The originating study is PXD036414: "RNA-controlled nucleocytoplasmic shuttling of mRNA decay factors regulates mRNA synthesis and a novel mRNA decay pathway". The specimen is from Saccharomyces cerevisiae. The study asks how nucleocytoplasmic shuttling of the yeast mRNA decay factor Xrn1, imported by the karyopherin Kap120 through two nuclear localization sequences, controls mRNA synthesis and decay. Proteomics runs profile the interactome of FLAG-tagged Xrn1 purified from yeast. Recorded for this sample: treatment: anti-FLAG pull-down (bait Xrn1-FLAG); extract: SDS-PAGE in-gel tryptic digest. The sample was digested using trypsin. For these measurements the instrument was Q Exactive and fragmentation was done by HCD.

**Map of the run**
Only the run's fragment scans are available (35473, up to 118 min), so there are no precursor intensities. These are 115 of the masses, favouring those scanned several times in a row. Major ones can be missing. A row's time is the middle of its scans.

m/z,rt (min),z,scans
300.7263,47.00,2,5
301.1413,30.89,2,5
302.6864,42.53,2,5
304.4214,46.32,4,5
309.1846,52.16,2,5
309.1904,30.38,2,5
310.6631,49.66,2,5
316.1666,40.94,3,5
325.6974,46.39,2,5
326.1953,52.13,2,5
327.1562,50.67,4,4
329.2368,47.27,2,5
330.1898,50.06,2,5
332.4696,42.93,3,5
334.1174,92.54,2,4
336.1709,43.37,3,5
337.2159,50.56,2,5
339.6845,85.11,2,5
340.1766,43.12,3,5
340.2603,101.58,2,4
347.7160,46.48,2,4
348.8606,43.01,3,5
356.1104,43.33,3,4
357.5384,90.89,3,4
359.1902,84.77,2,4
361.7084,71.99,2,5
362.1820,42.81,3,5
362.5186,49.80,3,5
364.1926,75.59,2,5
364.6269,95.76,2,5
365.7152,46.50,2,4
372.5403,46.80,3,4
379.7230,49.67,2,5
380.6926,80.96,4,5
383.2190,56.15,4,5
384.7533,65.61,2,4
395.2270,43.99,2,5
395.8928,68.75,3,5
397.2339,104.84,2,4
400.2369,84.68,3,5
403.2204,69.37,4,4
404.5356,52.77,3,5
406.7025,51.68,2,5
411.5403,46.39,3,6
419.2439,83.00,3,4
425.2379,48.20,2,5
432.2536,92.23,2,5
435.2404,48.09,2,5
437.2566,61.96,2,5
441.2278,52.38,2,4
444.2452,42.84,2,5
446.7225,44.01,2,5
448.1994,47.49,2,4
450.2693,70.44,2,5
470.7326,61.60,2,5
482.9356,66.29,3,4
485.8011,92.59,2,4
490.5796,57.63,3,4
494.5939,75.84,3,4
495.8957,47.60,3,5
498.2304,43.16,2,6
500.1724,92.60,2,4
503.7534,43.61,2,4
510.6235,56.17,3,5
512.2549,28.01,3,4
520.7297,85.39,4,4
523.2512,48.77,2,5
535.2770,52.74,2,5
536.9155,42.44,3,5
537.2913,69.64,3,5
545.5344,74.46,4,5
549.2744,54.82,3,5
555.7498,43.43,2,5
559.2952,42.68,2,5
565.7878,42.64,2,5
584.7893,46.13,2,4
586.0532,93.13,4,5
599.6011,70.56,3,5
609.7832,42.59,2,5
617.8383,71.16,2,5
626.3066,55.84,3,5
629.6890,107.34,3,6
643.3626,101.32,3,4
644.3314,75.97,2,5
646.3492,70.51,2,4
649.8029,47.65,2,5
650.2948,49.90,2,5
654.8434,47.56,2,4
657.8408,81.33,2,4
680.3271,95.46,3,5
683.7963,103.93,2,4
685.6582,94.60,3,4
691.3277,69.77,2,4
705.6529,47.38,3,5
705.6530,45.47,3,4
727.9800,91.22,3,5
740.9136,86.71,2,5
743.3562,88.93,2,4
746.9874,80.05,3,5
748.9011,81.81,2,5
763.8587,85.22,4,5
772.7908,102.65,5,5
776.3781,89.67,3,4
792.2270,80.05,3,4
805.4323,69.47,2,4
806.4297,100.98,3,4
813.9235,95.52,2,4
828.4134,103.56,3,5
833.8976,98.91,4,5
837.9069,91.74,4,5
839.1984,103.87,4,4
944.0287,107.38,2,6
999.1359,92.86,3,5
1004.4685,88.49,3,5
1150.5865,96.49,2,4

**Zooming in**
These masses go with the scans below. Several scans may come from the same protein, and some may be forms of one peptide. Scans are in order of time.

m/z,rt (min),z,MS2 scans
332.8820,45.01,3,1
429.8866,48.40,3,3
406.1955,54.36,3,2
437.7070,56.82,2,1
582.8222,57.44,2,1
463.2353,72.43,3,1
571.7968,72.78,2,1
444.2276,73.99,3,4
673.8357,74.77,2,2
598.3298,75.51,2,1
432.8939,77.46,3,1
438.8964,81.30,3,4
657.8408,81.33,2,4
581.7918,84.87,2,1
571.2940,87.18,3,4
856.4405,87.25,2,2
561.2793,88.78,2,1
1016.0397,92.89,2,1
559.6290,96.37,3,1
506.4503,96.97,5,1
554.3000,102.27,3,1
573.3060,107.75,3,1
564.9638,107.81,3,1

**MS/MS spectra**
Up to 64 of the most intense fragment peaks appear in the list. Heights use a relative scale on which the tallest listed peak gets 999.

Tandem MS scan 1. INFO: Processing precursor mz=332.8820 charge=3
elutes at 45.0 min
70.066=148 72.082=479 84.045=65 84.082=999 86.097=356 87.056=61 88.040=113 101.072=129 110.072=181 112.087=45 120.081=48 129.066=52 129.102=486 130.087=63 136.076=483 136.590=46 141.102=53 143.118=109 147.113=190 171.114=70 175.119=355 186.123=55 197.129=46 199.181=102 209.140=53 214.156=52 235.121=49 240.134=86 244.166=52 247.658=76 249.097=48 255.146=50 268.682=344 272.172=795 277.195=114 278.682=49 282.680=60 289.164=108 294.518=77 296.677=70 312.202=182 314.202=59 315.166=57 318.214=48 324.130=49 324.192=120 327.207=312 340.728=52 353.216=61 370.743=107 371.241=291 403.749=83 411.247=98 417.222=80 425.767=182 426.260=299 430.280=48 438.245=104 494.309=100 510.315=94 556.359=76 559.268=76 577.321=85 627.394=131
What each peak is: 84.082 [imm. K-NH3], 272.172 [y2], 72.082 [imm. V], 86.097 [imm. L/I], 175.119 [y1], 327.207 [p-NH3^3], 426.260 [y7-NH3^2], 371.241 [y3], 70.066 [imm. P], 627.394 [y5], 101.072 [imm. Q], 370.743 [y6^2], 240.134 [b2-NH3], 556.359 [y4], 84.045 [imm. Q-NH3], 353.216 [b3-NH3], 314.202 [y5^2], 186.123 [y3^2], 255.146 [y2-NH3], 278.682 [y4^2], 136.590 [y2^2], 112.087 [imm. R-NH3]
Likeliest peptide: KQLAK(+57.02)VPR
Conf.: strong, 90%
Runners-up: none close
Protein: 5'-3' exoribonuclease 1 (XRN1, P22147)

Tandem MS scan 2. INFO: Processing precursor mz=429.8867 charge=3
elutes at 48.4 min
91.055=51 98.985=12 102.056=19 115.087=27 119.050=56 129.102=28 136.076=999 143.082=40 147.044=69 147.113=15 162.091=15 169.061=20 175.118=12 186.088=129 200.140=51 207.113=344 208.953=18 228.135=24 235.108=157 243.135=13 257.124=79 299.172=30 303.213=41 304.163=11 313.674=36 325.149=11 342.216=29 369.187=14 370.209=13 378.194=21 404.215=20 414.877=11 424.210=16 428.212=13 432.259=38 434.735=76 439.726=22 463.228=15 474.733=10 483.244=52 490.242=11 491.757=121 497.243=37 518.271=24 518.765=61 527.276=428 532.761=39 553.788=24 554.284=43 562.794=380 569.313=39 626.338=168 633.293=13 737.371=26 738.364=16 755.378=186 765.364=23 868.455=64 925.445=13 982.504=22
What each peak is: 136.076 [imm. Y], 527.276 [y9^2], 562.794 [y10^2], 207.113 [a2], 755.378 [y6], 626.338 [y5], 235.108 [b2], 186.088 [internal AN], 491.757 [y8^2], 257.124 [internal AAN], 434.735 [y7^2], 518.765 [y9-NH3^2], 483.244 [y8-NH3^2], 200.140 [internal NI-CO], 554.284 [y10-NH3^2], 303.213 [y2], 143.082 [internal AA], 569.313 [y4], 432.259 [y3], 313.674 [y5^2], 299.172 [internal ANI], 129.102 [y1-H2O], 115.087 [internal AA-CO], 737.371 [y6-H2O], 518.271 [y9-H2O^2], 228.135 [internal NI], 553.788 [y10-H2O^2], 982.504 [y8], 378.194 [y6^2], 102.056 [imm. E], 424.210 [p-NH3^3], 147.113 [y1], 369.187 [y6-H2O^2], 243.135 [internal IE], 428.212 [internal ANIE], 370.209 [internal AANI]
Likeliest peptide: YAANIEGHERK
Conf.: very strong, 99%
Runners-up: none close
Protein: 5'-3' exoribonuclease 1 (XRN1, P22147)

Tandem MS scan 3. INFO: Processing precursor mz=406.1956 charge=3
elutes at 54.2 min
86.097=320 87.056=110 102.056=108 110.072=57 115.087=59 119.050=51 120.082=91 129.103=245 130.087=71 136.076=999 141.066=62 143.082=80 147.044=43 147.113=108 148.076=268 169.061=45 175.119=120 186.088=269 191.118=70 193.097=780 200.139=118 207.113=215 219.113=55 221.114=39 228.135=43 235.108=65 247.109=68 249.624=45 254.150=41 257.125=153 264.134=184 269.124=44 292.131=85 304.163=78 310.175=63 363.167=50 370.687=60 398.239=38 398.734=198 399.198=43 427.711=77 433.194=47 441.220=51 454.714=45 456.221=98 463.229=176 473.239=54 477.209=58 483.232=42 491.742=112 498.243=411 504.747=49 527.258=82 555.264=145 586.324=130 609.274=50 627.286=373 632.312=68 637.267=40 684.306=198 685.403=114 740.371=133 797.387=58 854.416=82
What each peak is: 136.076 [imm. Y], 193.097 [a1], 498.243 [y4], 627.286 [y5], 86.097 [imm. L/I], 186.088 [internal AN], 264.134 [a2], 463.229 [y8^2], 257.125 [internal AAN], 740.371 [y6], 175.119 [y1], 200.139 [internal NI-CO], 87.056 [imm. N], 102.056 [imm. E], 292.131 [b2], 854.416 [y7], 143.082 [internal AA], 304.163 [y2], 427.711 [y7^2], 370.687 [y6^2], 115.087 [internal AA-CO], 477.209 [b4], 110.072 [imm. H], 441.220 [y3], 609.274 [y5-H2O], 363.167 [b3], 454.714 [y8-NH3^2], 249.624 [y4^2], 228.135 [internal NI], 221.114 [y3^2]
Likeliest peptide: (+57.02)-YAANIEGHER
Conf.: weak, 50%
Runners-up: none close
Protein: 5'-3' exoribonuclease 1 (XRN1, P22147), if the peptide is right

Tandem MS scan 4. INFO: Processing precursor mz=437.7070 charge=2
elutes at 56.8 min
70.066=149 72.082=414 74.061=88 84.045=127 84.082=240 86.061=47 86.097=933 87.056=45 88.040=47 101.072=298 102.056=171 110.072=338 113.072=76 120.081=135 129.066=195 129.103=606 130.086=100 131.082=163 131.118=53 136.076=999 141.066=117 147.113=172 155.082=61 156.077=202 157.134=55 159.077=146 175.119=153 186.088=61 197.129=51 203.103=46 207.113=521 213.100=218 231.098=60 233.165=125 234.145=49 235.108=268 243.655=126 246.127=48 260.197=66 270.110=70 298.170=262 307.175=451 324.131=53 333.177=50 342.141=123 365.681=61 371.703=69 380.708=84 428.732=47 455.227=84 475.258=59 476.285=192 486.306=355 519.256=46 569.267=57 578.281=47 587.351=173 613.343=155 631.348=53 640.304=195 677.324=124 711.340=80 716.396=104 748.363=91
Against scan 2, this peptide measures about 413.24 Da lighter. Shared peaks include scan 2's b2. Moved by the same mass: that scan's y4 to 156.077 (y1 here), y5 to 213.100 (y2 here), y6 to 342.141 (y3 here), y8 to 569.267 (y5 here).
What each peak is: 136.076 [imm. Y], 86.097 [imm. L/I], 207.113 [a2], 110.072 [imm. H], 235.108 [b2], 213.100 [y2], 156.077 [y1], 640.304 [y6], 102.056 [imm. E], 84.045 [imm. E-H2O], 342.141 [y3], 455.227 [y4], 711.340 [y7], 569.267 [y5], 324.131 [y3-H2O], 87.056 [imm. N]
Likeliest peptide: YAANIEGH
Conf.: very strong, 98%
Runners-up: none close
Protein: 5'-3' exoribonuclease 1 (XRN1, P22147)

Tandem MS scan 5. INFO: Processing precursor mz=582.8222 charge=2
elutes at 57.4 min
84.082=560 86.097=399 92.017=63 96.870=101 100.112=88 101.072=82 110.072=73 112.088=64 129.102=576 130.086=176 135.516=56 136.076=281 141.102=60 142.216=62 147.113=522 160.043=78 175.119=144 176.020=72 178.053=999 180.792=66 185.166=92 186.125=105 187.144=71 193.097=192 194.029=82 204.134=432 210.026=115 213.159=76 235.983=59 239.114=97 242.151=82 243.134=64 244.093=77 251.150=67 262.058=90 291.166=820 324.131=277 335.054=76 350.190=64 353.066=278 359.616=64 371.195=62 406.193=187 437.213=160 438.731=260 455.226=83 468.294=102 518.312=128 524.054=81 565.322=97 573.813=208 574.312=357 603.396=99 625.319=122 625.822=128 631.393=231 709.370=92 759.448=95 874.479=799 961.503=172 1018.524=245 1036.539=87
What each peak is: 291.166 [y3], 874.479 [b7], 129.102 [y1-H2O], 84.082 [imm. K-NH3], 147.113 [y1], 204.134 [y2], 86.097 [imm. L/I], 574.312 [p-NH3^2], 136.076 [imm. Y], 1018.524 [b9], 631.393 [b5], 573.813 [p-H2O^2], 406.193 [y4], 130.086 [y1-NH3], 961.503 [b8], 518.312 [b4], 186.125 [y2-H2O], 603.396 [a5], 759.448 [b6], 101.072 [imm. Q], 242.151 [internal IQ], 244.093 [internal QD], 112.088 [imm. R-NH3]
Likeliest peptide: RVVYIQDSGK
Conf.: very strong, 99%
Runners-up: none close
Protein: 5'-3' exoribonuclease 1 (XRN1, P22147)

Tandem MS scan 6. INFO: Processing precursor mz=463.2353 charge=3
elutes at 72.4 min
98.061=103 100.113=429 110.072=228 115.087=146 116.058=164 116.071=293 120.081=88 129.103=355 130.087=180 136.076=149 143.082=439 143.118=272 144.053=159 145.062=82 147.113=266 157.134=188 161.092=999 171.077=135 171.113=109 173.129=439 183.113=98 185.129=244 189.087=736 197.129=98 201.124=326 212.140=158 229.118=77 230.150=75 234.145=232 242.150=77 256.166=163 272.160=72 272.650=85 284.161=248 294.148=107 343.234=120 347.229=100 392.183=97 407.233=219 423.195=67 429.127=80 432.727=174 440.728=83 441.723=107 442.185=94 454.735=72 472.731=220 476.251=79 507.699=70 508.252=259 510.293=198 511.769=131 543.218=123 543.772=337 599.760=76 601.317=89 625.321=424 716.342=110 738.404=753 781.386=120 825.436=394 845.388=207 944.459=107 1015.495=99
What each peak is: 161.092 [a2], 189.087 [b2], 129.103 [y1-H2O], 543.772 [y9^2], 147.113 [y1], 508.252 [y8^2], 284.161 [b3-H2O], 110.072 [imm. H], 472.731 [y7^2], 407.233 [y3], 845.388 [y6], 130.087 [y1-NH3], 256.166 [internal IAA], 171.077 [b2-H2O], 511.769 [y9-CH4SO^2], 781.386 [y6-CH4SO], 343.234 [y3-CH4SO], 716.342 [y5], 944.459 [y7], 294.148 [y2], 1015.495 [y8], 601.317 [y4], 440.728 [y7-CH4SO^2], 476.251 [y8-CH4SO^2], 242.150 [internal AAV], 230.150 [y2-CH4SO], 272.160 [internal SIA], 423.195 [y6^2]
Likeliest peptide: TSIAAVEDH(+57.02)IM(+15.99)K
Conf.: weak, 60%
Runners-up: TSIAAVED(+57.02)HIM(+15.99)K - very weak, 10%
The doubt is over which residue is modified.
Protein: 5'-3' exoribonuclease 1 (XRN1, P22147), if the peptide is right

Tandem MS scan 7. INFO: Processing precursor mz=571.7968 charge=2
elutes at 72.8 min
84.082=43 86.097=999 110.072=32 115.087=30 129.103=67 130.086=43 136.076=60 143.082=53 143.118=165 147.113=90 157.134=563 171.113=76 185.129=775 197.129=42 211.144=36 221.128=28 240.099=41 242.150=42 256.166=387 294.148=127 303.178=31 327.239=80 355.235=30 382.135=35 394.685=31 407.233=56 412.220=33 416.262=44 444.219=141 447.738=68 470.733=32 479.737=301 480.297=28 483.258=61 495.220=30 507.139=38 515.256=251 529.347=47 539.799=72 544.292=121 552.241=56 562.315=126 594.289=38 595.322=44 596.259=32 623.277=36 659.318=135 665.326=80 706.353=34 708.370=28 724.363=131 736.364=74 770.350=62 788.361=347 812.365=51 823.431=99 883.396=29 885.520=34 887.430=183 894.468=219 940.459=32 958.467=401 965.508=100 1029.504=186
What each peak is: 86.097 [imm. L/I], 185.129 [b2], 157.134 [a2], 958.467 [y8], 256.166 [b3], 788.361 [y6], 479.737 [y8^2], 515.256 [y9^2], 894.468 [y8-CH4SO], 1029.504 [y9], 887.430 [y7], 143.118 [internal AV-CO], 444.219 [y7^2], 659.318 [y5], 724.363 [y6-CH4SO], 294.148 [y2], 544.292 [y4], 965.508 [y9-CH4SO], 823.431 [y7-CH4SO], 147.113 [y1], 327.239 [a4], 171.113 [internal AV], 736.364 [b7], 539.799 [p-CH4SO^2], 447.738 [y8-CH4SO^2], 129.103 [y1-H2O], 770.350 [y6-H2O], 483.258 [y9-CH4SO^2], 407.233 [y3], 143.082 [internal AA], 595.322 [y5-CH4SO], 84.082 [imm. K-NH3], 130.086 [y1-NH3], 242.150 [internal AAV], 382.135 [internal EDH], 412.220 [y7-CH4SO^2], 940.459 [y8-H2O], 470.733 [y8-H2O^2], 110.072 [imm. H], 394.685 [y6^2], 115.087 [internal AA-CO], 355.235 [b4], 495.220 [internal EDHI], 708.370 [a7], 480.297 [y4-CH4SO]
Likeliest peptide: IAAVEDHIM(+15.99)K
Conf.: very strong, 99%
Runners-up: none close
Protein: 5'-3' exoribonuclease 1 (XRN1, P22147)

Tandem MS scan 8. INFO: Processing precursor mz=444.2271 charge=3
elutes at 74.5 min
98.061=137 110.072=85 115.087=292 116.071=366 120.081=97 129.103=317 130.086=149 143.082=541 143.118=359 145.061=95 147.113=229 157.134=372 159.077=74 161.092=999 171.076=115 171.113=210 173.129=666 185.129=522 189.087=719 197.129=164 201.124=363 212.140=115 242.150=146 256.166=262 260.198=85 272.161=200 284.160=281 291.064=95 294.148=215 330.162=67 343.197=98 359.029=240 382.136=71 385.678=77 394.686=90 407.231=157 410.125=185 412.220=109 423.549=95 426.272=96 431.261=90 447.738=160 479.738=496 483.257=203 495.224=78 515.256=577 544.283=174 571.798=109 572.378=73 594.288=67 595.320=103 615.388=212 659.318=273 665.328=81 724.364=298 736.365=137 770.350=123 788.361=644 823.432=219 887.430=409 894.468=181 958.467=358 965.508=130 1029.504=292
Against scan 7, the neutral mass is about 188.08 Da heavier. The peaks in common include scan 7's y5, y6, y6^2, y7, y8, y8^2, y9 and y9^2.
What each peak is: 161.092 [a2], 189.087 [b2], 173.129 [internal SI-CO], 788.361 [y6], 515.256 [y9^2], 143.082 [internal AA], 185.129 [internal IA], 479.738 [y8^2], 887.430 [y7], 157.134 [internal IA-CO], 201.124 [internal SI], 143.118 [internal AV-CO], 958.467 [y8], 129.103 [y1-H2O], 724.364 [y6-CH4SO], 115.087 [internal AA-CO], 1029.504 [y9], 284.160 [b3-H2O], 659.318 [y5], 256.166 [internal IAA], 147.113 [y1], 823.432 [y7-CH4SO], 294.148 [y2], 171.113 [internal AV], 483.257 [y9-CH4SO^2], 272.161 [internal SIA], 894.468 [y8-CH4SO], 447.738 [y8-CH4SO^2], 407.231 [y3], 130.086 [y1-NH3], 242.150 [internal AAV], 965.508 [y9-CH4SO], 770.350 [y6-H2O], 171.076 [b2-H2O], 571.798 [y10^2], 595.320 [y5-CH4SO], 343.197 [internal SIAA], 394.686 [y6^2], 110.072 [imm. H], 495.224 [internal EDHI], 385.678 [y6-H2O^2], 382.136 [internal EDH], 330.162 [y5^2]
Likeliest peptide: TSIAAVEDHIM(+15.99)K
Conf.: very strong, 99%
Runners-up: none close
Protein: 5'-3' exoribonuclease 1 (XRN1, P22147)

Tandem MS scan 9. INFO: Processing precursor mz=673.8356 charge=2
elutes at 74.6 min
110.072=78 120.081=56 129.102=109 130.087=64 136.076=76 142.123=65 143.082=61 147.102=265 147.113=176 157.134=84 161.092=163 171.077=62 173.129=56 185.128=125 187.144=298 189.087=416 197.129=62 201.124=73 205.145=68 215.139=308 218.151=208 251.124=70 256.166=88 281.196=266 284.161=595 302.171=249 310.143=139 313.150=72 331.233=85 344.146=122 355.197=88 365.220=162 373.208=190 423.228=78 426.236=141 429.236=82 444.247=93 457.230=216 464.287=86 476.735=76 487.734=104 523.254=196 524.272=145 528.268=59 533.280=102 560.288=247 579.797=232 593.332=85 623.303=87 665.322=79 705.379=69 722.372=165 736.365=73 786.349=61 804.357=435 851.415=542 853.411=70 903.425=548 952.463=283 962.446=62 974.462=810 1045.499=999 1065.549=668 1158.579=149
Against scan 8, this peptide measures about 16.00 Da heavier. Recurring here: that scan's b2 and y1. Moved by the same mass: that scan's y2 to 310.143, y3 to 423.228, y6 to 804.357, y7 to 903.425, y8 to 974.462.
What each peak is: 1045.499 [y9], 974.462 [y8], 284.161 [b3-H2O], 903.425 [y7], 804.357 [y6], 189.087 [b2], 302.171 [b3], 560.288 [y4], 579.797 [y10^2], 523.254 [y9^2], 373.208 [b4], 147.113 [y1], 161.092 [a2], 1158.579 [y10], 426.236 [b5-H2O], 310.143 [y2], 185.128 [internal IA], 344.146 [internal VED], 129.102 [y1-H2O], 487.734 [y8^2], 444.247 [b5], 355.197 [b4-H2O], 256.166 [internal IAA], 157.134 [internal IA-CO], 665.322 [p-NH3^2], 110.072 [imm. H], 423.228 [y3], 201.124 [internal SI], 130.087 [y1-NH3], 171.077 [b2-H2O], 786.349 [y6-H2O], 143.082 [internal AA], 173.129 [internal SI-CO]
Likeliest peptide: TSIAAVEDHIM(+31.99)K
Conf.: strong, 90%
Runners-up: none close
Protein: 5'-3' exoribonuclease 1 (XRN1, P22147)

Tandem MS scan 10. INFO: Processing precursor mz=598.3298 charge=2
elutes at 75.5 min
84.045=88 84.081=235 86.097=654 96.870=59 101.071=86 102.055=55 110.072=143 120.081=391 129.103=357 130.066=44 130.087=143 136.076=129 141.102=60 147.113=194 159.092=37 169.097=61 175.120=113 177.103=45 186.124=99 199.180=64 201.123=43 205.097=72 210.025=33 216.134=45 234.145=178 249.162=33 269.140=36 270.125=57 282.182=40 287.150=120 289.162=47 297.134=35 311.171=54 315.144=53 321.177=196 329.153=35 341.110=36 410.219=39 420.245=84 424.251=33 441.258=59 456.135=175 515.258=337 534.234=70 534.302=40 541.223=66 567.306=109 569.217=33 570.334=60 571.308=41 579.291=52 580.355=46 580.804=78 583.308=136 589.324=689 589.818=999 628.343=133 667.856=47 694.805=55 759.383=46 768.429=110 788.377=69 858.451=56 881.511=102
What each peak is: 589.818 [p-NH3^2], 589.324 [p-H2O^2], 86.097 [imm. L/I], 129.103 [y1-H2O], 84.081 [imm. K-NH3], 321.177 [y3], 147.113 [y1], 234.145 [y2], 130.087 [y1-NH3], 583.308 [y5], 136.076 [imm. Y], 287.150 [a2], 768.429 [y6], 881.511 [y7], 84.045 [imm. Q-NH3], 101.071 [a1], 420.245 [y4], 441.258 [y7^2], 858.451 [b6-NH3], 315.144 [b2], 759.383 [b5-NH3], 216.134 [y2-H2O], 534.302 [y8^2], 410.219 [b3-H2O], 159.092 [imm. W], 297.134 [b2-H2O]
Likeliest peptide: QWLK(+57.02)YVSSK
Conf.: strong, 90%
Runners-up: none close
Protein: 5'-3' exoribonuclease 1 (XRN1, P22147)

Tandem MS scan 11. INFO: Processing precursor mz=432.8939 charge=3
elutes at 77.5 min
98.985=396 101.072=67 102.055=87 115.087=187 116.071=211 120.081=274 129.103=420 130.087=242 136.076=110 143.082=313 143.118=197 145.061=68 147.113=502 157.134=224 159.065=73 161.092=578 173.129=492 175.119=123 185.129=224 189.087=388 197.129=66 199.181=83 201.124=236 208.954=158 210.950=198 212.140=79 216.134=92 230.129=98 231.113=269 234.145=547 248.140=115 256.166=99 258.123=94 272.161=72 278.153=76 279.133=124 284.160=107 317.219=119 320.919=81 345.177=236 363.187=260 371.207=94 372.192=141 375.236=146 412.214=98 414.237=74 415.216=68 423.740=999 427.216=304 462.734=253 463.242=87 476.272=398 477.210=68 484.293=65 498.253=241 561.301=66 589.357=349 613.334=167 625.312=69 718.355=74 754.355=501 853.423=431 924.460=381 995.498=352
Compared with scan 8, the neutral mass is about 34.00 Da lighter. Recurring here: that scan's b2 and y1. Shifted by that mass, divided by the ion's charge: scan 8's y5 to 625.312, y6 to 754.355, y7 to 853.423, y8 to 924.460, y8^2 to 462.734.
What each peak is: 161.092 [a2], 147.113 [y1], 754.355 [y6], 853.423 [y7], 129.103 [y1-H2O], 189.087 [b2], 924.460 [y8], 995.498 [y9], 427.216 [y7^2], 462.734 [y8^2], 130.087 [y1-NH3], 498.253 [y9^2], 284.160 [b3-H2O], 256.166 [internal IAA], 102.055 [imm. E], 278.153 [y2], 272.161 [internal SIA], 625.312 [y5], 477.210 [internal ED(-18.01)HI]
Likeliest peptide: TSIAAVED(-18.01)HIMK
Conf.: moderate, 80%
Runners-up: none close
Protein: 5'-3' exoribonuclease 1 (XRN1, P22147), if the peptide is right

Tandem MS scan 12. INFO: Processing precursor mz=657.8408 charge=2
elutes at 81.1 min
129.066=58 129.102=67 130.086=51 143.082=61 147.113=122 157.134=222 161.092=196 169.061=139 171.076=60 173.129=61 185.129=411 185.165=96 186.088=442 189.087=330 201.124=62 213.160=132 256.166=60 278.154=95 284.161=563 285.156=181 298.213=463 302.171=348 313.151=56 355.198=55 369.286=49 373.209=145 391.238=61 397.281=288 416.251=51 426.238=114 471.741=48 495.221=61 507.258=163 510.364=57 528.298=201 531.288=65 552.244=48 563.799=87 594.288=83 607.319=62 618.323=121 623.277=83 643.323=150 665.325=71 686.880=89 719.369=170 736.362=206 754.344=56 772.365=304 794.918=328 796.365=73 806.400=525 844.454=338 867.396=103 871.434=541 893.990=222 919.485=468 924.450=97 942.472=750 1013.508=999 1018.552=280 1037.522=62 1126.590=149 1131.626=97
Compared with scan 8, this peptide measures about 15.99 Da lighter. Recurring here: that scan's b2 and y1. Shifted by that mass: scan 8's y2 to 278.154, y3 to 391.238, y5 to 643.323, y6 to 772.365, y7 to 871.434.
What each peak is: 1013.508 [y9], 942.472 [y8], 284.161 [b3-H2O], 871.434 [y7], 185.129 [internal IA], 302.171 [b3], 189.087 [b2], 772.365 [y6], 157.134 [internal IA-CO], 528.298 [y4], 161.092 [a2], 507.258 [y9^2], 643.323 [y5], 1126.590 [y10], 373.209 [b4], 147.113 [y1], 426.238 [b5-H2O], 924.450 [b9], 278.154 [y2], 563.799 [y10^2], 129.102 [y1-H2O], 1037.522 [b10], 607.319 [y11^2], 201.124 [internal SI], 143.082 [internal AA], 391.238 [y3], 173.129 [internal SI-CO], 495.221 [internal EDHI], 171.076 [b2-H2O], 256.166 [internal IAA], 355.198 [b4-H2O], 130.086 [y1-NH3], 471.741 [y8^2]
Likeliest peptide: TSIAAVEDHIMK
Conf.: very strong, 99%
Runners-up: none close
Protein: 5'-3' exoribonuclease 1 (XRN1, P22147)

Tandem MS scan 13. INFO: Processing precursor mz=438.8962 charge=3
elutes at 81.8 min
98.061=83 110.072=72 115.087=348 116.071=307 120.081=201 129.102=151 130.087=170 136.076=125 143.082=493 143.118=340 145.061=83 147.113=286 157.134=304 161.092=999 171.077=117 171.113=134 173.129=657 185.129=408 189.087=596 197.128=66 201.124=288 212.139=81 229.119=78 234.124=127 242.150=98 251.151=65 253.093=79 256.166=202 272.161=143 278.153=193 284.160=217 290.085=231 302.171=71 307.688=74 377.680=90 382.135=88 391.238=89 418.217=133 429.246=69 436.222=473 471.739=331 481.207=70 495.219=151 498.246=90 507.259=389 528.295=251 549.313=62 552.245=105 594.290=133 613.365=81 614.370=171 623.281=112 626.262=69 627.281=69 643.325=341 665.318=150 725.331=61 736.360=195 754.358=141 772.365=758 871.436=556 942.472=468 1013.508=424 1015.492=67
Same neutral mass as scan 12, at another charge. The peaks in common include scan 12's y4, y5, y6, y7, y8, y8^2, y9 and y9^2.
What each peak is: 161.092 [a2], 772.365 [y6], 173.129 [internal SI-CO], 189.087 [b2], 871.436 [y7], 143.082 [internal AA], 436.222 [y7^2], 942.472 [y8], 1013.508 [y9], 185.129 [internal IA], 507.259 [y9^2], 115.087 [internal AA-CO], 643.325 [y5], 143.118 [internal AV-CO], 471.739 [y8^2], 157.134 [internal IA-CO], 201.124 [internal SI], 147.113 [y1], 528.295 [y4], 284.160 [b3-H2O], 256.166 [internal IAA], 278.153 [y2], 130.087 [y1-NH3], 129.102 [y1-H2O], 495.219 [internal EDHI], 272.161 [internal SIA], 754.358 [y6-H2O], 171.113 [internal AV], 171.077 [b2-H2O], 242.150 [internal AAV], 377.680 [y6-H2O^2], 391.238 [y3], 382.135 [internal EDH], 253.093 [internal DH], 229.119 [internal VE], 110.072 [imm. H], 302.171 [b3], 481.207 [internal VEDH], 251.151 [internal HI]
Likeliest peptide: TSIAAVEDHIMK
Conf.: very strong, 99%
Runners-up: none close
Protein: 5'-3' exoribonuclease 1 (XRN1, P22147)

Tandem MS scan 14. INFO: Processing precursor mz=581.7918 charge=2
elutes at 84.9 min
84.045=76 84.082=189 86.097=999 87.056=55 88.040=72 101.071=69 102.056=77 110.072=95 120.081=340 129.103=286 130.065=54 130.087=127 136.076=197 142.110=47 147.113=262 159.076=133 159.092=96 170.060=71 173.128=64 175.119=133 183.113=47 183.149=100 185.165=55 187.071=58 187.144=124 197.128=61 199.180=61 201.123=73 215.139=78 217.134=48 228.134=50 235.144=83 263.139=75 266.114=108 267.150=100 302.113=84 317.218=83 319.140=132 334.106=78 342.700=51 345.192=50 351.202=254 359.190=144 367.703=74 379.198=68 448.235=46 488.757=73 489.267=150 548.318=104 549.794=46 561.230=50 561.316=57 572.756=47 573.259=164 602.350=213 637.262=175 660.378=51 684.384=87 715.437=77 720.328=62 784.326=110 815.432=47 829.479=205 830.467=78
What each peak is: 86.097 [imm. L/I], 129.103 [y1-H2O], 147.113 [y1], 602.350 [y5], 829.479 [y7], 84.082 [imm. K-NH3], 489.267 [y4], 159.076 [a2], 130.087 [y1-NH3], 317.218 [y3], 334.106 [b3], 715.437 [y6], 488.757 [y8^2], 88.040 [a1], 187.071 [b2], 87.056 [imm. N], 561.230 [b5], 549.794 [p-CH4SO^2]
Likeliest peptide: DAM(+15.99)NLLD(+57.02)GIK
Conf.: moderate, 75%
Runners-up: none close
Protein: 5'-3' exoribonuclease 1 (XRN1, P22147), if the peptide is right

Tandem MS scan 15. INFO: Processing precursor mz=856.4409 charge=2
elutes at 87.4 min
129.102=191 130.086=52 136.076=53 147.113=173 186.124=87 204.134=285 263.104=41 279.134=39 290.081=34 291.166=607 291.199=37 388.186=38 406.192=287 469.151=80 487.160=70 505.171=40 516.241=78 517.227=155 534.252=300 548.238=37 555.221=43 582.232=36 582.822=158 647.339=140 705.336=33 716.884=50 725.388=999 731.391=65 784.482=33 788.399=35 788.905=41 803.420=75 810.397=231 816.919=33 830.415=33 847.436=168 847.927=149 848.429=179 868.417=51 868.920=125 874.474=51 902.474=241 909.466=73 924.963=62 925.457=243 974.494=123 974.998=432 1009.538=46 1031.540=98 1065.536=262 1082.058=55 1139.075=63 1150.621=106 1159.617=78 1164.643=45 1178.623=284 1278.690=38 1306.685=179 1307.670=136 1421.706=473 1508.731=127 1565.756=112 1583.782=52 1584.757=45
Compared with scan 5, the neutral mass is about 547.24 Da heavier. Recurring here: scan 5's y1, y2, y3 and y4. Shifted by that mass: scan 5's b4 to 1065.536 (b9 here), b5 to 1178.623 (b10 here), b6 to 1306.685 (b11 here), b7 to 1421.706 (b12 here), b8 to 1508.731 (b13 here).
What each peak is: 725.388 [y13^2], 291.166 [y3], 1421.706 [b12], 534.252 [y5], 406.192 [y4], 204.134 [y2], 1178.623 [b10], 1065.536 [b9], 902.474 [b8], 810.397 [y7], 129.102 [y1-H2O], 848.429 [p-NH3^2 iso1], 1306.685 [b11], 147.113 [y1], 847.436 [p-H2O^2], 582.822 [y10^2], 517.227 [y5-NH3], 847.927 [p-NH3^2], 647.339 [y6], 1508.731 [b13], 1565.756 [b14], 1150.621 [a10], 186.124 [y2-H2O], 516.241 [y5-H2O], 909.466 [y8], 136.076 [imm. Y], 130.086 [y1-NH3], 874.474 [a8], 716.884 [y13-NH3^2], 1164.643 [y10], 263.104 [b2], 1278.690 [a11], 388.186 [y4-H2O], 548.238 [b5]
Likeliest peptide: FDLGDRVVYIQDSGK
Conf.: very strong, 99%
Runners-up: none close
Protein: 5'-3' exoribonuclease 1 (XRN1, P22147)

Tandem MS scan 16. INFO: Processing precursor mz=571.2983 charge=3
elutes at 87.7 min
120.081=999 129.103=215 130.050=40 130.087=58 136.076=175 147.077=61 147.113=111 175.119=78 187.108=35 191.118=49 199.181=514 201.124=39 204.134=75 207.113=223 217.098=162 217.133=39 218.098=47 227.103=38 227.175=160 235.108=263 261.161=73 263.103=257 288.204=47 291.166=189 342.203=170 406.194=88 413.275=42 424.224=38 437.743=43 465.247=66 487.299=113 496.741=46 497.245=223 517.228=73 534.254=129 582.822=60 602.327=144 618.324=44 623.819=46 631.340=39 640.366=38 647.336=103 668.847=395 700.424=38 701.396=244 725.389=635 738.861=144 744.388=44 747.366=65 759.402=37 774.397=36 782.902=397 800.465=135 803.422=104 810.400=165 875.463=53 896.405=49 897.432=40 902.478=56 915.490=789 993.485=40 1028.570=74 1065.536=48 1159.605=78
Same neutral mass as scan 15, at another charge and at about the same time. Recurring here: scan 15's y2, y3, y4, y5, y6, y7, y10^2 and y13^2.
What each peak is: 120.081 [imm. F], 725.389 [y13^2], 782.902 [y14^2], 668.847 [y12^2], 235.108 [a2], 263.103 [b2], 129.103 [y1-H2O], 291.166 [y3], 136.076 [imm. Y], 810.400 [y7], 534.254 [y5], 147.113 [y1], 647.336 [y6], 406.194 [y4], 204.134 [y2], 517.228 [y5-NH3], 582.822 [y10^2], 130.087 [y1-NH3], 902.478 [b8], 1065.536 [b9], 187.108 [y2-NH3]
Likeliest peptide: FDLGDRVVYIQDSGK
Conf.: strong, 90%
Runners-up: none close
Protein: 5'-3' exoribonuclease 1 (XRN1, P22147)
Looks chimeric with: IIDVVDQALR (2+), giving 175.119 [y1], 227.175 [b2], 288.204 [y2], 342.203 [b3], 487.299 [y4], 602.327 [y5], 701.396 [y6], 800.465 [y7], 915.490 [y8], 1028.570 [y9]

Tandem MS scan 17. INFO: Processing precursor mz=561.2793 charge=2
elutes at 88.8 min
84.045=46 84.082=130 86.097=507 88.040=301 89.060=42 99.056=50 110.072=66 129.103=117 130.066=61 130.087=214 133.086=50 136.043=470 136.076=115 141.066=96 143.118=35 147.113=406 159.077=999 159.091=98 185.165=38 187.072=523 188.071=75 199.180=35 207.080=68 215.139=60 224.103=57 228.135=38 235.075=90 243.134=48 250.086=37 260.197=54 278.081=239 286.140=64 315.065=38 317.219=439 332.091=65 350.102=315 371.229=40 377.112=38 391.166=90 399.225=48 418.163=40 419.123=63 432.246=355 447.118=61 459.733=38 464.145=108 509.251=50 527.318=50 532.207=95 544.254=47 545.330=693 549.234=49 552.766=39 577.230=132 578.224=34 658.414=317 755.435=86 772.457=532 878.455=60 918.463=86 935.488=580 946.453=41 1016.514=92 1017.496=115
What each peak is: 159.077 [a2], 545.330 [y5], 935.488 [y8], 772.457 [y7], 187.072 [b2], 86.097 [imm. L/I], 317.219 [y3], 147.113 [y1], 432.246 [y4], 658.414 [y6], 350.102 [b3], 88.040 [a1], 278.081 [internal M(+31.99)N], 130.087 [y1-NH3], 577.230 [b5], 84.082 [imm. K-NH3], 129.103 [y1-H2O], 464.145 [b4], 235.075 [internal AM(+31.99)], 391.166 [internal M(+31.99)NL], 918.463 [y8-NH3], 755.435 [y7-NH3], 207.080 [internal AM(+31.99)-CO], 332.091 [b3-H2O], 286.140 [internal LDG], 447.118 [b4-NH3], 260.197 [y2], 527.318 [y5-H2O], 549.234 [a5], 399.225 [internal LLDG], 552.766 [p-NH3^2], 228.135 [internal NL], 459.733 [y8-NH3^2], 250.086 [internal M(+31.99)N-CO]
Likeliest peptide: DAM(+31.99)NLLDGIK
Conf.: strong, 90%
Runners-up: none close
Protein: 5'-3' exoribonuclease 1 (XRN1, P22147)

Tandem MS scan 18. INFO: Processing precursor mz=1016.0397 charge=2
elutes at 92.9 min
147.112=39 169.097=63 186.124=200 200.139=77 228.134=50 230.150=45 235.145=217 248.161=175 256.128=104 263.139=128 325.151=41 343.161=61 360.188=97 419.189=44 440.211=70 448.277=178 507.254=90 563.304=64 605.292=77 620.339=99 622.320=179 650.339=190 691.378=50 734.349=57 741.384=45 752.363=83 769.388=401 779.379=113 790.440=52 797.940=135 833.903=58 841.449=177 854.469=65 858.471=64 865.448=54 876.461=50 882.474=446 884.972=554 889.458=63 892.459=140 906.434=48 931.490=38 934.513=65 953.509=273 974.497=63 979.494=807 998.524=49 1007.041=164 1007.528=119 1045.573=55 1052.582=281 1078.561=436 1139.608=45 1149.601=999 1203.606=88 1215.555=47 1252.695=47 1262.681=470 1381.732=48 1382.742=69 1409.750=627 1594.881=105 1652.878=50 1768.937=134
What each peak is: 1149.601 [y11], 979.494 [y9], 1409.750 [y13], 884.972 [y16^2], 1262.681 [y12], 882.474 [b7], 1078.561 [y10], 769.388 [b6], 1052.582 [b9], 953.509 [b8], 235.145 [a2], 650.339 [y6], 622.320 [b5], 448.277 [y4], 841.449 [y15^2], 248.161 [y2], 1007.041 [p-H2O^2], 892.459 [y8], 797.940 [y14^2], 1768.937 [y16], 263.139 [b2], 1007.528 [p-NH3^2], 779.379 [y7], 1594.881 [y14], 360.188 [internal SSK(+57.02)], 507.254 [internal SSK(+57.02)F], 752.363 [b6-NH3], 605.292 [b5-NH3], 1382.742 [b12 iso1], 934.513 [y17^2], 563.304 [y5], 865.448 [b7-NH3], 691.378 [b12^2], 876.461 [y16-NH3^2], 1381.732 [b12], 1252.695 [b11], 230.150 [y2-H2O], 1139.608 [b10], 419.189 [b4-H2O], 147.112 [y1]
Likeliest peptide: YVSSK(+57.02)FIAVSLESDSLTK
Conf.: strong, 90%
Runners-up: none close
Protein: 5'-3' exoribonuclease 1 (XRN1, P22147)

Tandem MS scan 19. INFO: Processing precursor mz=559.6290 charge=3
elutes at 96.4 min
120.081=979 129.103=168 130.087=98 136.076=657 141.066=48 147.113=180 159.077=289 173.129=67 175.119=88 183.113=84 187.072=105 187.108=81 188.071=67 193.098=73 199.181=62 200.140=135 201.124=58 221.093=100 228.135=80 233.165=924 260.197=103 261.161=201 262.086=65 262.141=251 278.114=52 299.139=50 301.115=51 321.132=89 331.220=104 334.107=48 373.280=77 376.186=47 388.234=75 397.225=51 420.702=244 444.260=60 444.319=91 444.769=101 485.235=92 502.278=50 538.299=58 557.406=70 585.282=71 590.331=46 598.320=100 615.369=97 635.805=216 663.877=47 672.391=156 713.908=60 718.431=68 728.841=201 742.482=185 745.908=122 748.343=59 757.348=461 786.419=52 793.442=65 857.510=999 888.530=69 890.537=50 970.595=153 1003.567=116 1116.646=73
Relative to scan 17, this peptide measures about 555.32 Da heavier. The peaks in common include scan 17's b2, y1 and y2.
What each peak is: 159.077 [a2], 147.113 [y1], 129.103 [y1-H2O], 672.391 [y11^2], 745.908 [y12^2], 1003.567 [y8], 187.072 [b2], 260.197 [y2], 444.769 [y7^2], 130.087 [y1-NH3], 615.369 [y10^2], 1116.646 [y9], 888.530 [y7], 718.431 [y5], 713.908 [y12-CH4SO^2], 444.260 [y3-H2O], 538.299 [p-CH4SO^3], 502.278 [y8^2], 334.107 [b3], 663.877 [y11-NH3^2], 590.331 [y4]
Likeliest peptide: DAM(+15.99)NLLDGIKQW(+15.99)LK
Conf.: moderate, 75%
Runners-up: none close
Protein: 5'-3' exoribonuclease 1 (XRN1, P22147), if the peptide is right

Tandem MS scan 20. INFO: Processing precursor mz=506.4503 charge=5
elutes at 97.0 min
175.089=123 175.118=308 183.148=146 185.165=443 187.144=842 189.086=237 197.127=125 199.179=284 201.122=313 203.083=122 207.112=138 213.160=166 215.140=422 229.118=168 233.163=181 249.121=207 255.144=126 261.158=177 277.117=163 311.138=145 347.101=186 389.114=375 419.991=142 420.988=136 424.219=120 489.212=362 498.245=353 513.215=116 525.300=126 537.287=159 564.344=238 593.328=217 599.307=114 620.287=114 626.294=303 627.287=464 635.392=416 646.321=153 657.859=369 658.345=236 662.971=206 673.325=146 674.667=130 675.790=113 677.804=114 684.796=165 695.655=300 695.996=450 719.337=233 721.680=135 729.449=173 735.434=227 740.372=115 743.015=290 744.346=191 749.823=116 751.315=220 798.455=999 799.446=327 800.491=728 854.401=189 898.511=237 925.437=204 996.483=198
What each peak is: 627.287 [y5], 498.245 [y4], 175.118 [y1], 695.655 [y17^3], 743.015 [y19^3], 189.086 [b2], 719.337 [y18^3], 925.437 [y8], 996.483 [y9], 854.401 [y7], 525.300 [b6-H2O], 740.372 [y6]
Likeliest peptide: TSIAAVEDH(+57.02)IM(+15.99)KYAANIEGHER
Conf.: very weak, 25%
Runners-up: TSIAAVEDHIM(+15.99)K(+57.02)YAANIEGHER - very weak, 25%; TSIAAVED(+57.02)HIM(+15.99)KYAANIEGHER - very weak, 15%; TSIAAVE(+57.02)DHIM(+15.99)KYAANIEGHER - very weak, 10%
The doubt is over which residue is modified.
Protein: 5'-3' exoribonuclease 1 (XRN1, P22147), if the peptide is right

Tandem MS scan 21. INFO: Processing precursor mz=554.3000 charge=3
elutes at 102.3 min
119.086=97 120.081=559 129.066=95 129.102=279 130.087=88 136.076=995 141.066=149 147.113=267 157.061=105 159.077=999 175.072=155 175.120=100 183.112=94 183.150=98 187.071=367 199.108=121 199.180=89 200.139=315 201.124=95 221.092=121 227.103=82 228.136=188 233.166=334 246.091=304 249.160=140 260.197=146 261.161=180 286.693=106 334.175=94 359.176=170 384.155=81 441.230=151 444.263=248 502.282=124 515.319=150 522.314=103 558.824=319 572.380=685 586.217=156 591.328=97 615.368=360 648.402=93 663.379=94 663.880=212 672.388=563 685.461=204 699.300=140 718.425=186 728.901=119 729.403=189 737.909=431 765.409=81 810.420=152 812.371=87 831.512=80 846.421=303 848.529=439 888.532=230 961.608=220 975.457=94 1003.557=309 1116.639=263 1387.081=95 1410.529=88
What each peak is: 159.077 [a2], 672.388 [y11^2], 737.909 [y12^2], 187.071 [b2], 615.368 [y10^2], 558.824 [y9^2], 1003.557 [y8], 129.102 [y1-H2O], 147.113 [y1], 1116.639 [y9], 444.263 [y3-H2O], 888.532 [y7], 663.880 [y11-NH3^2], 729.403 [y12-H2O^2 iso1], 718.425 [y5], 359.176 [internal MNL], 260.197 [y2], 502.282 [y8^2], 728.901 [y12-H2O^2], 663.379 [y11-H2O^2], 130.087 [y1-NH3], 831.512 [y6]
Likeliest peptide: DAMNLLDGIKQW(+15.99)LK
Conf.: weak, 40%
Runners-up: none close
Protein: 5'-3' exoribonuclease 1 (XRN1, P22147), if the peptide is right

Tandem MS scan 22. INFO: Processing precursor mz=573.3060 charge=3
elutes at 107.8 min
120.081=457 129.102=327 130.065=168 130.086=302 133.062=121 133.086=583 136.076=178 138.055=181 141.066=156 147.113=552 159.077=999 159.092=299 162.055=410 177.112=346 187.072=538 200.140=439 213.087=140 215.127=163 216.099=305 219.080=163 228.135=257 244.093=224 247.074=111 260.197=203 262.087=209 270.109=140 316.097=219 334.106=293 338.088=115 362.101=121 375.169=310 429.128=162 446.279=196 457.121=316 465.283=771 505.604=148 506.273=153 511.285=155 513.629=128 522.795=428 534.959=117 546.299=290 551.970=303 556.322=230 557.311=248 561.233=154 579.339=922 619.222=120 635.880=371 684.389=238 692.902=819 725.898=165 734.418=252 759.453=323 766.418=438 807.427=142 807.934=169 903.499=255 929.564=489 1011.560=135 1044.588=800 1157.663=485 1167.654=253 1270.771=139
Against scan 17, the neutral mass is about 596.35 Da heavier. Recurring here: that scan's b2, y1 and y2.
What each peak is: 159.077 [a2], 579.339 [y9^2], 692.902 [y11^2], 1044.588 [y8], 465.283 [y7^2], 147.113 [y1], 187.072 [b2], 929.564 [y7], 1157.663 [y9], 200.140 [internal NL-CO], 766.418 [y12^2], 522.795 [y8^2], 635.880 [y10^2], 129.102 [y1-H2O], 759.453 [y5], 375.169 [internal M(+15.99)NL], 551.970 [p-CH4SO^3], 130.086 [y1-NH3], 159.092 [imm. W], 334.106 [b3], 228.135 [internal NL], 734.418 [y12-CH4SO^2], 557.311 [y4-NH3], 684.389 [y11-NH3^2], 556.322 [y4-H2O], 316.097 [b3-H2O], 262.087 [internal M(+15.99)N], 260.197 [y2], 446.279 [y3], 219.080 [internal AM(+15.99)], 215.127 [y3-NH3^2], 511.285 [y12^3], 561.233 [b5], 270.109 [b3-CH4SO], 1270.771 [y10], 534.959 [y13^3]
Likeliest peptide: DAM(+15.99)NLLDGIK(+57.02)QWLK
Conf.: moderate, 75%
Runners-up: none close
Protein: 5'-3' exoribonuclease 1 (XRN1, P22147), if the peptide is right

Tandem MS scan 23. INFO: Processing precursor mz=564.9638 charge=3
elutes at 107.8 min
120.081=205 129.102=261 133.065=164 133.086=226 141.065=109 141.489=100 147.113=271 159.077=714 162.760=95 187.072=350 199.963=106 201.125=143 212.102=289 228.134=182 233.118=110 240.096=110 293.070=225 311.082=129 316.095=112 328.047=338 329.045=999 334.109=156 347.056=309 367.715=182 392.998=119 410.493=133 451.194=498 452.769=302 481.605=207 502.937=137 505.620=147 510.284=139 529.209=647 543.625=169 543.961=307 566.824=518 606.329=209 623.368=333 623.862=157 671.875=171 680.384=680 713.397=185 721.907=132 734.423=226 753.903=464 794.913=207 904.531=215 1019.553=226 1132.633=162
What each peak is: 159.077 [a2], 680.384 [y11^2], 566.824 [y9^2], 753.903 [y12^2], 187.072 [b2], 623.368 [y10^2], 543.961 [p-CH4SO^3 iso1], 452.769 [y7^2], 147.113 [y1], 129.102 [y1-H2O], 1019.553 [y8], 734.423 [y5], 904.531 [y7], 606.329 [y4], 228.134 [internal NL], 367.715 [y5^2], 671.875 [y11-NH3^2], 543.625 [p-CH4SO^3], 1132.633 [y9], 334.109 [b3], 510.284 [y8^2], 502.937 [y12^3], 721.907 [y12-CH4SO^2], 316.095 [b3-H2O]
Likeliest peptide: DAM(+15.99)NLLDGIKQW(+31.99)LK
Conf.: strong, 85%
Runners-up: none close
Protein: 5'-3' exoribonuclease 1 (XRN1, P22147)

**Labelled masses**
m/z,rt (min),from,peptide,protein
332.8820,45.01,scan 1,KQLAK(+57.02)VPR,XRN1
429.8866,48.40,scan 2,YAANIEGHERK,XRN1
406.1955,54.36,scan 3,(+57.02)-YAANIEGHER (uncertain),"XRN1, if the peptide is right"
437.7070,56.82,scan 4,YAANIEGH,XRN1
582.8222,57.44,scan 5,RVVYIQDSGK,XRN1
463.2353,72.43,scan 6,TSIAAVEDH(+57.02)IM(+15.99)K (uncertain),"XRN1, if the peptide is right"
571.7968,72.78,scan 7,IAAVEDHIM(+15.99)K,XRN1
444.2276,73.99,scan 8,TSIAAVEDHIM(+15.99)K,XRN1
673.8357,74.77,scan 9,TSIAAVEDHIM(+31.99)K,XRN1
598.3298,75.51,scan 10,QWLK(+57.02)YVSSK,XRN1
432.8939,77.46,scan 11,TSIAAVED(-18.01)HIMK (uncertain),"XRN1, if the peptide is right"
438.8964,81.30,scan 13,TSIAAVEDHIMK,XRN1
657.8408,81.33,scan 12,TSIAAVEDHIMK,XRN1
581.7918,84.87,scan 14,DAM(+15.99)NLLD(+57.02)GIK (uncertain),"XRN1, if the peptide is right"
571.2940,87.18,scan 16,FDLGDRVVYIQDSGK,XRN1
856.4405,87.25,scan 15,FDLGDRVVYIQDSGK,XRN1
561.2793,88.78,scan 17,DAM(+31.99)NLLDGIK,XRN1
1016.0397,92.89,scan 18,YVSSK(+57.02)FIAVSLESDSLTK,XRN1
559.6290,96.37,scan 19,DAM(+15.99)NLLDGIKQW(+15.99)LK (uncertain),"XRN1, if the peptide is right"
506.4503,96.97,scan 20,TSIAAVEDH(+57.02)IM(+15.99)KYAANIEGHER (only a guess),"XRN1, if the peptide is right"
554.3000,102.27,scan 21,DAMNLLDGIKQW(+15.99)LK (only a guess),"XRN1, if the peptide is right"
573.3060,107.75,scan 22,DAM(+15.99)NLLDGIK(+57.02)QWLK (uncertain),"XRN1, if the peptide is right"
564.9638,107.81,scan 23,DAM(+15.99)NLLDGIKQW(+31.99)LK,XRN1

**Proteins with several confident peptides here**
- Scans 1, 2, 4, 5, 7, 8, 9, 10, 12, 13, 15, 16, 17, 18 and 23: 11 peptides of 5'-3' exoribonuclease 1 (XRN1, P22147). These scans cover residues 1086-1147 and 1165-1179 of its 1528 residues. Scans 3, 6, 11, 14, 19, 20, 21 and 22 may belong here too.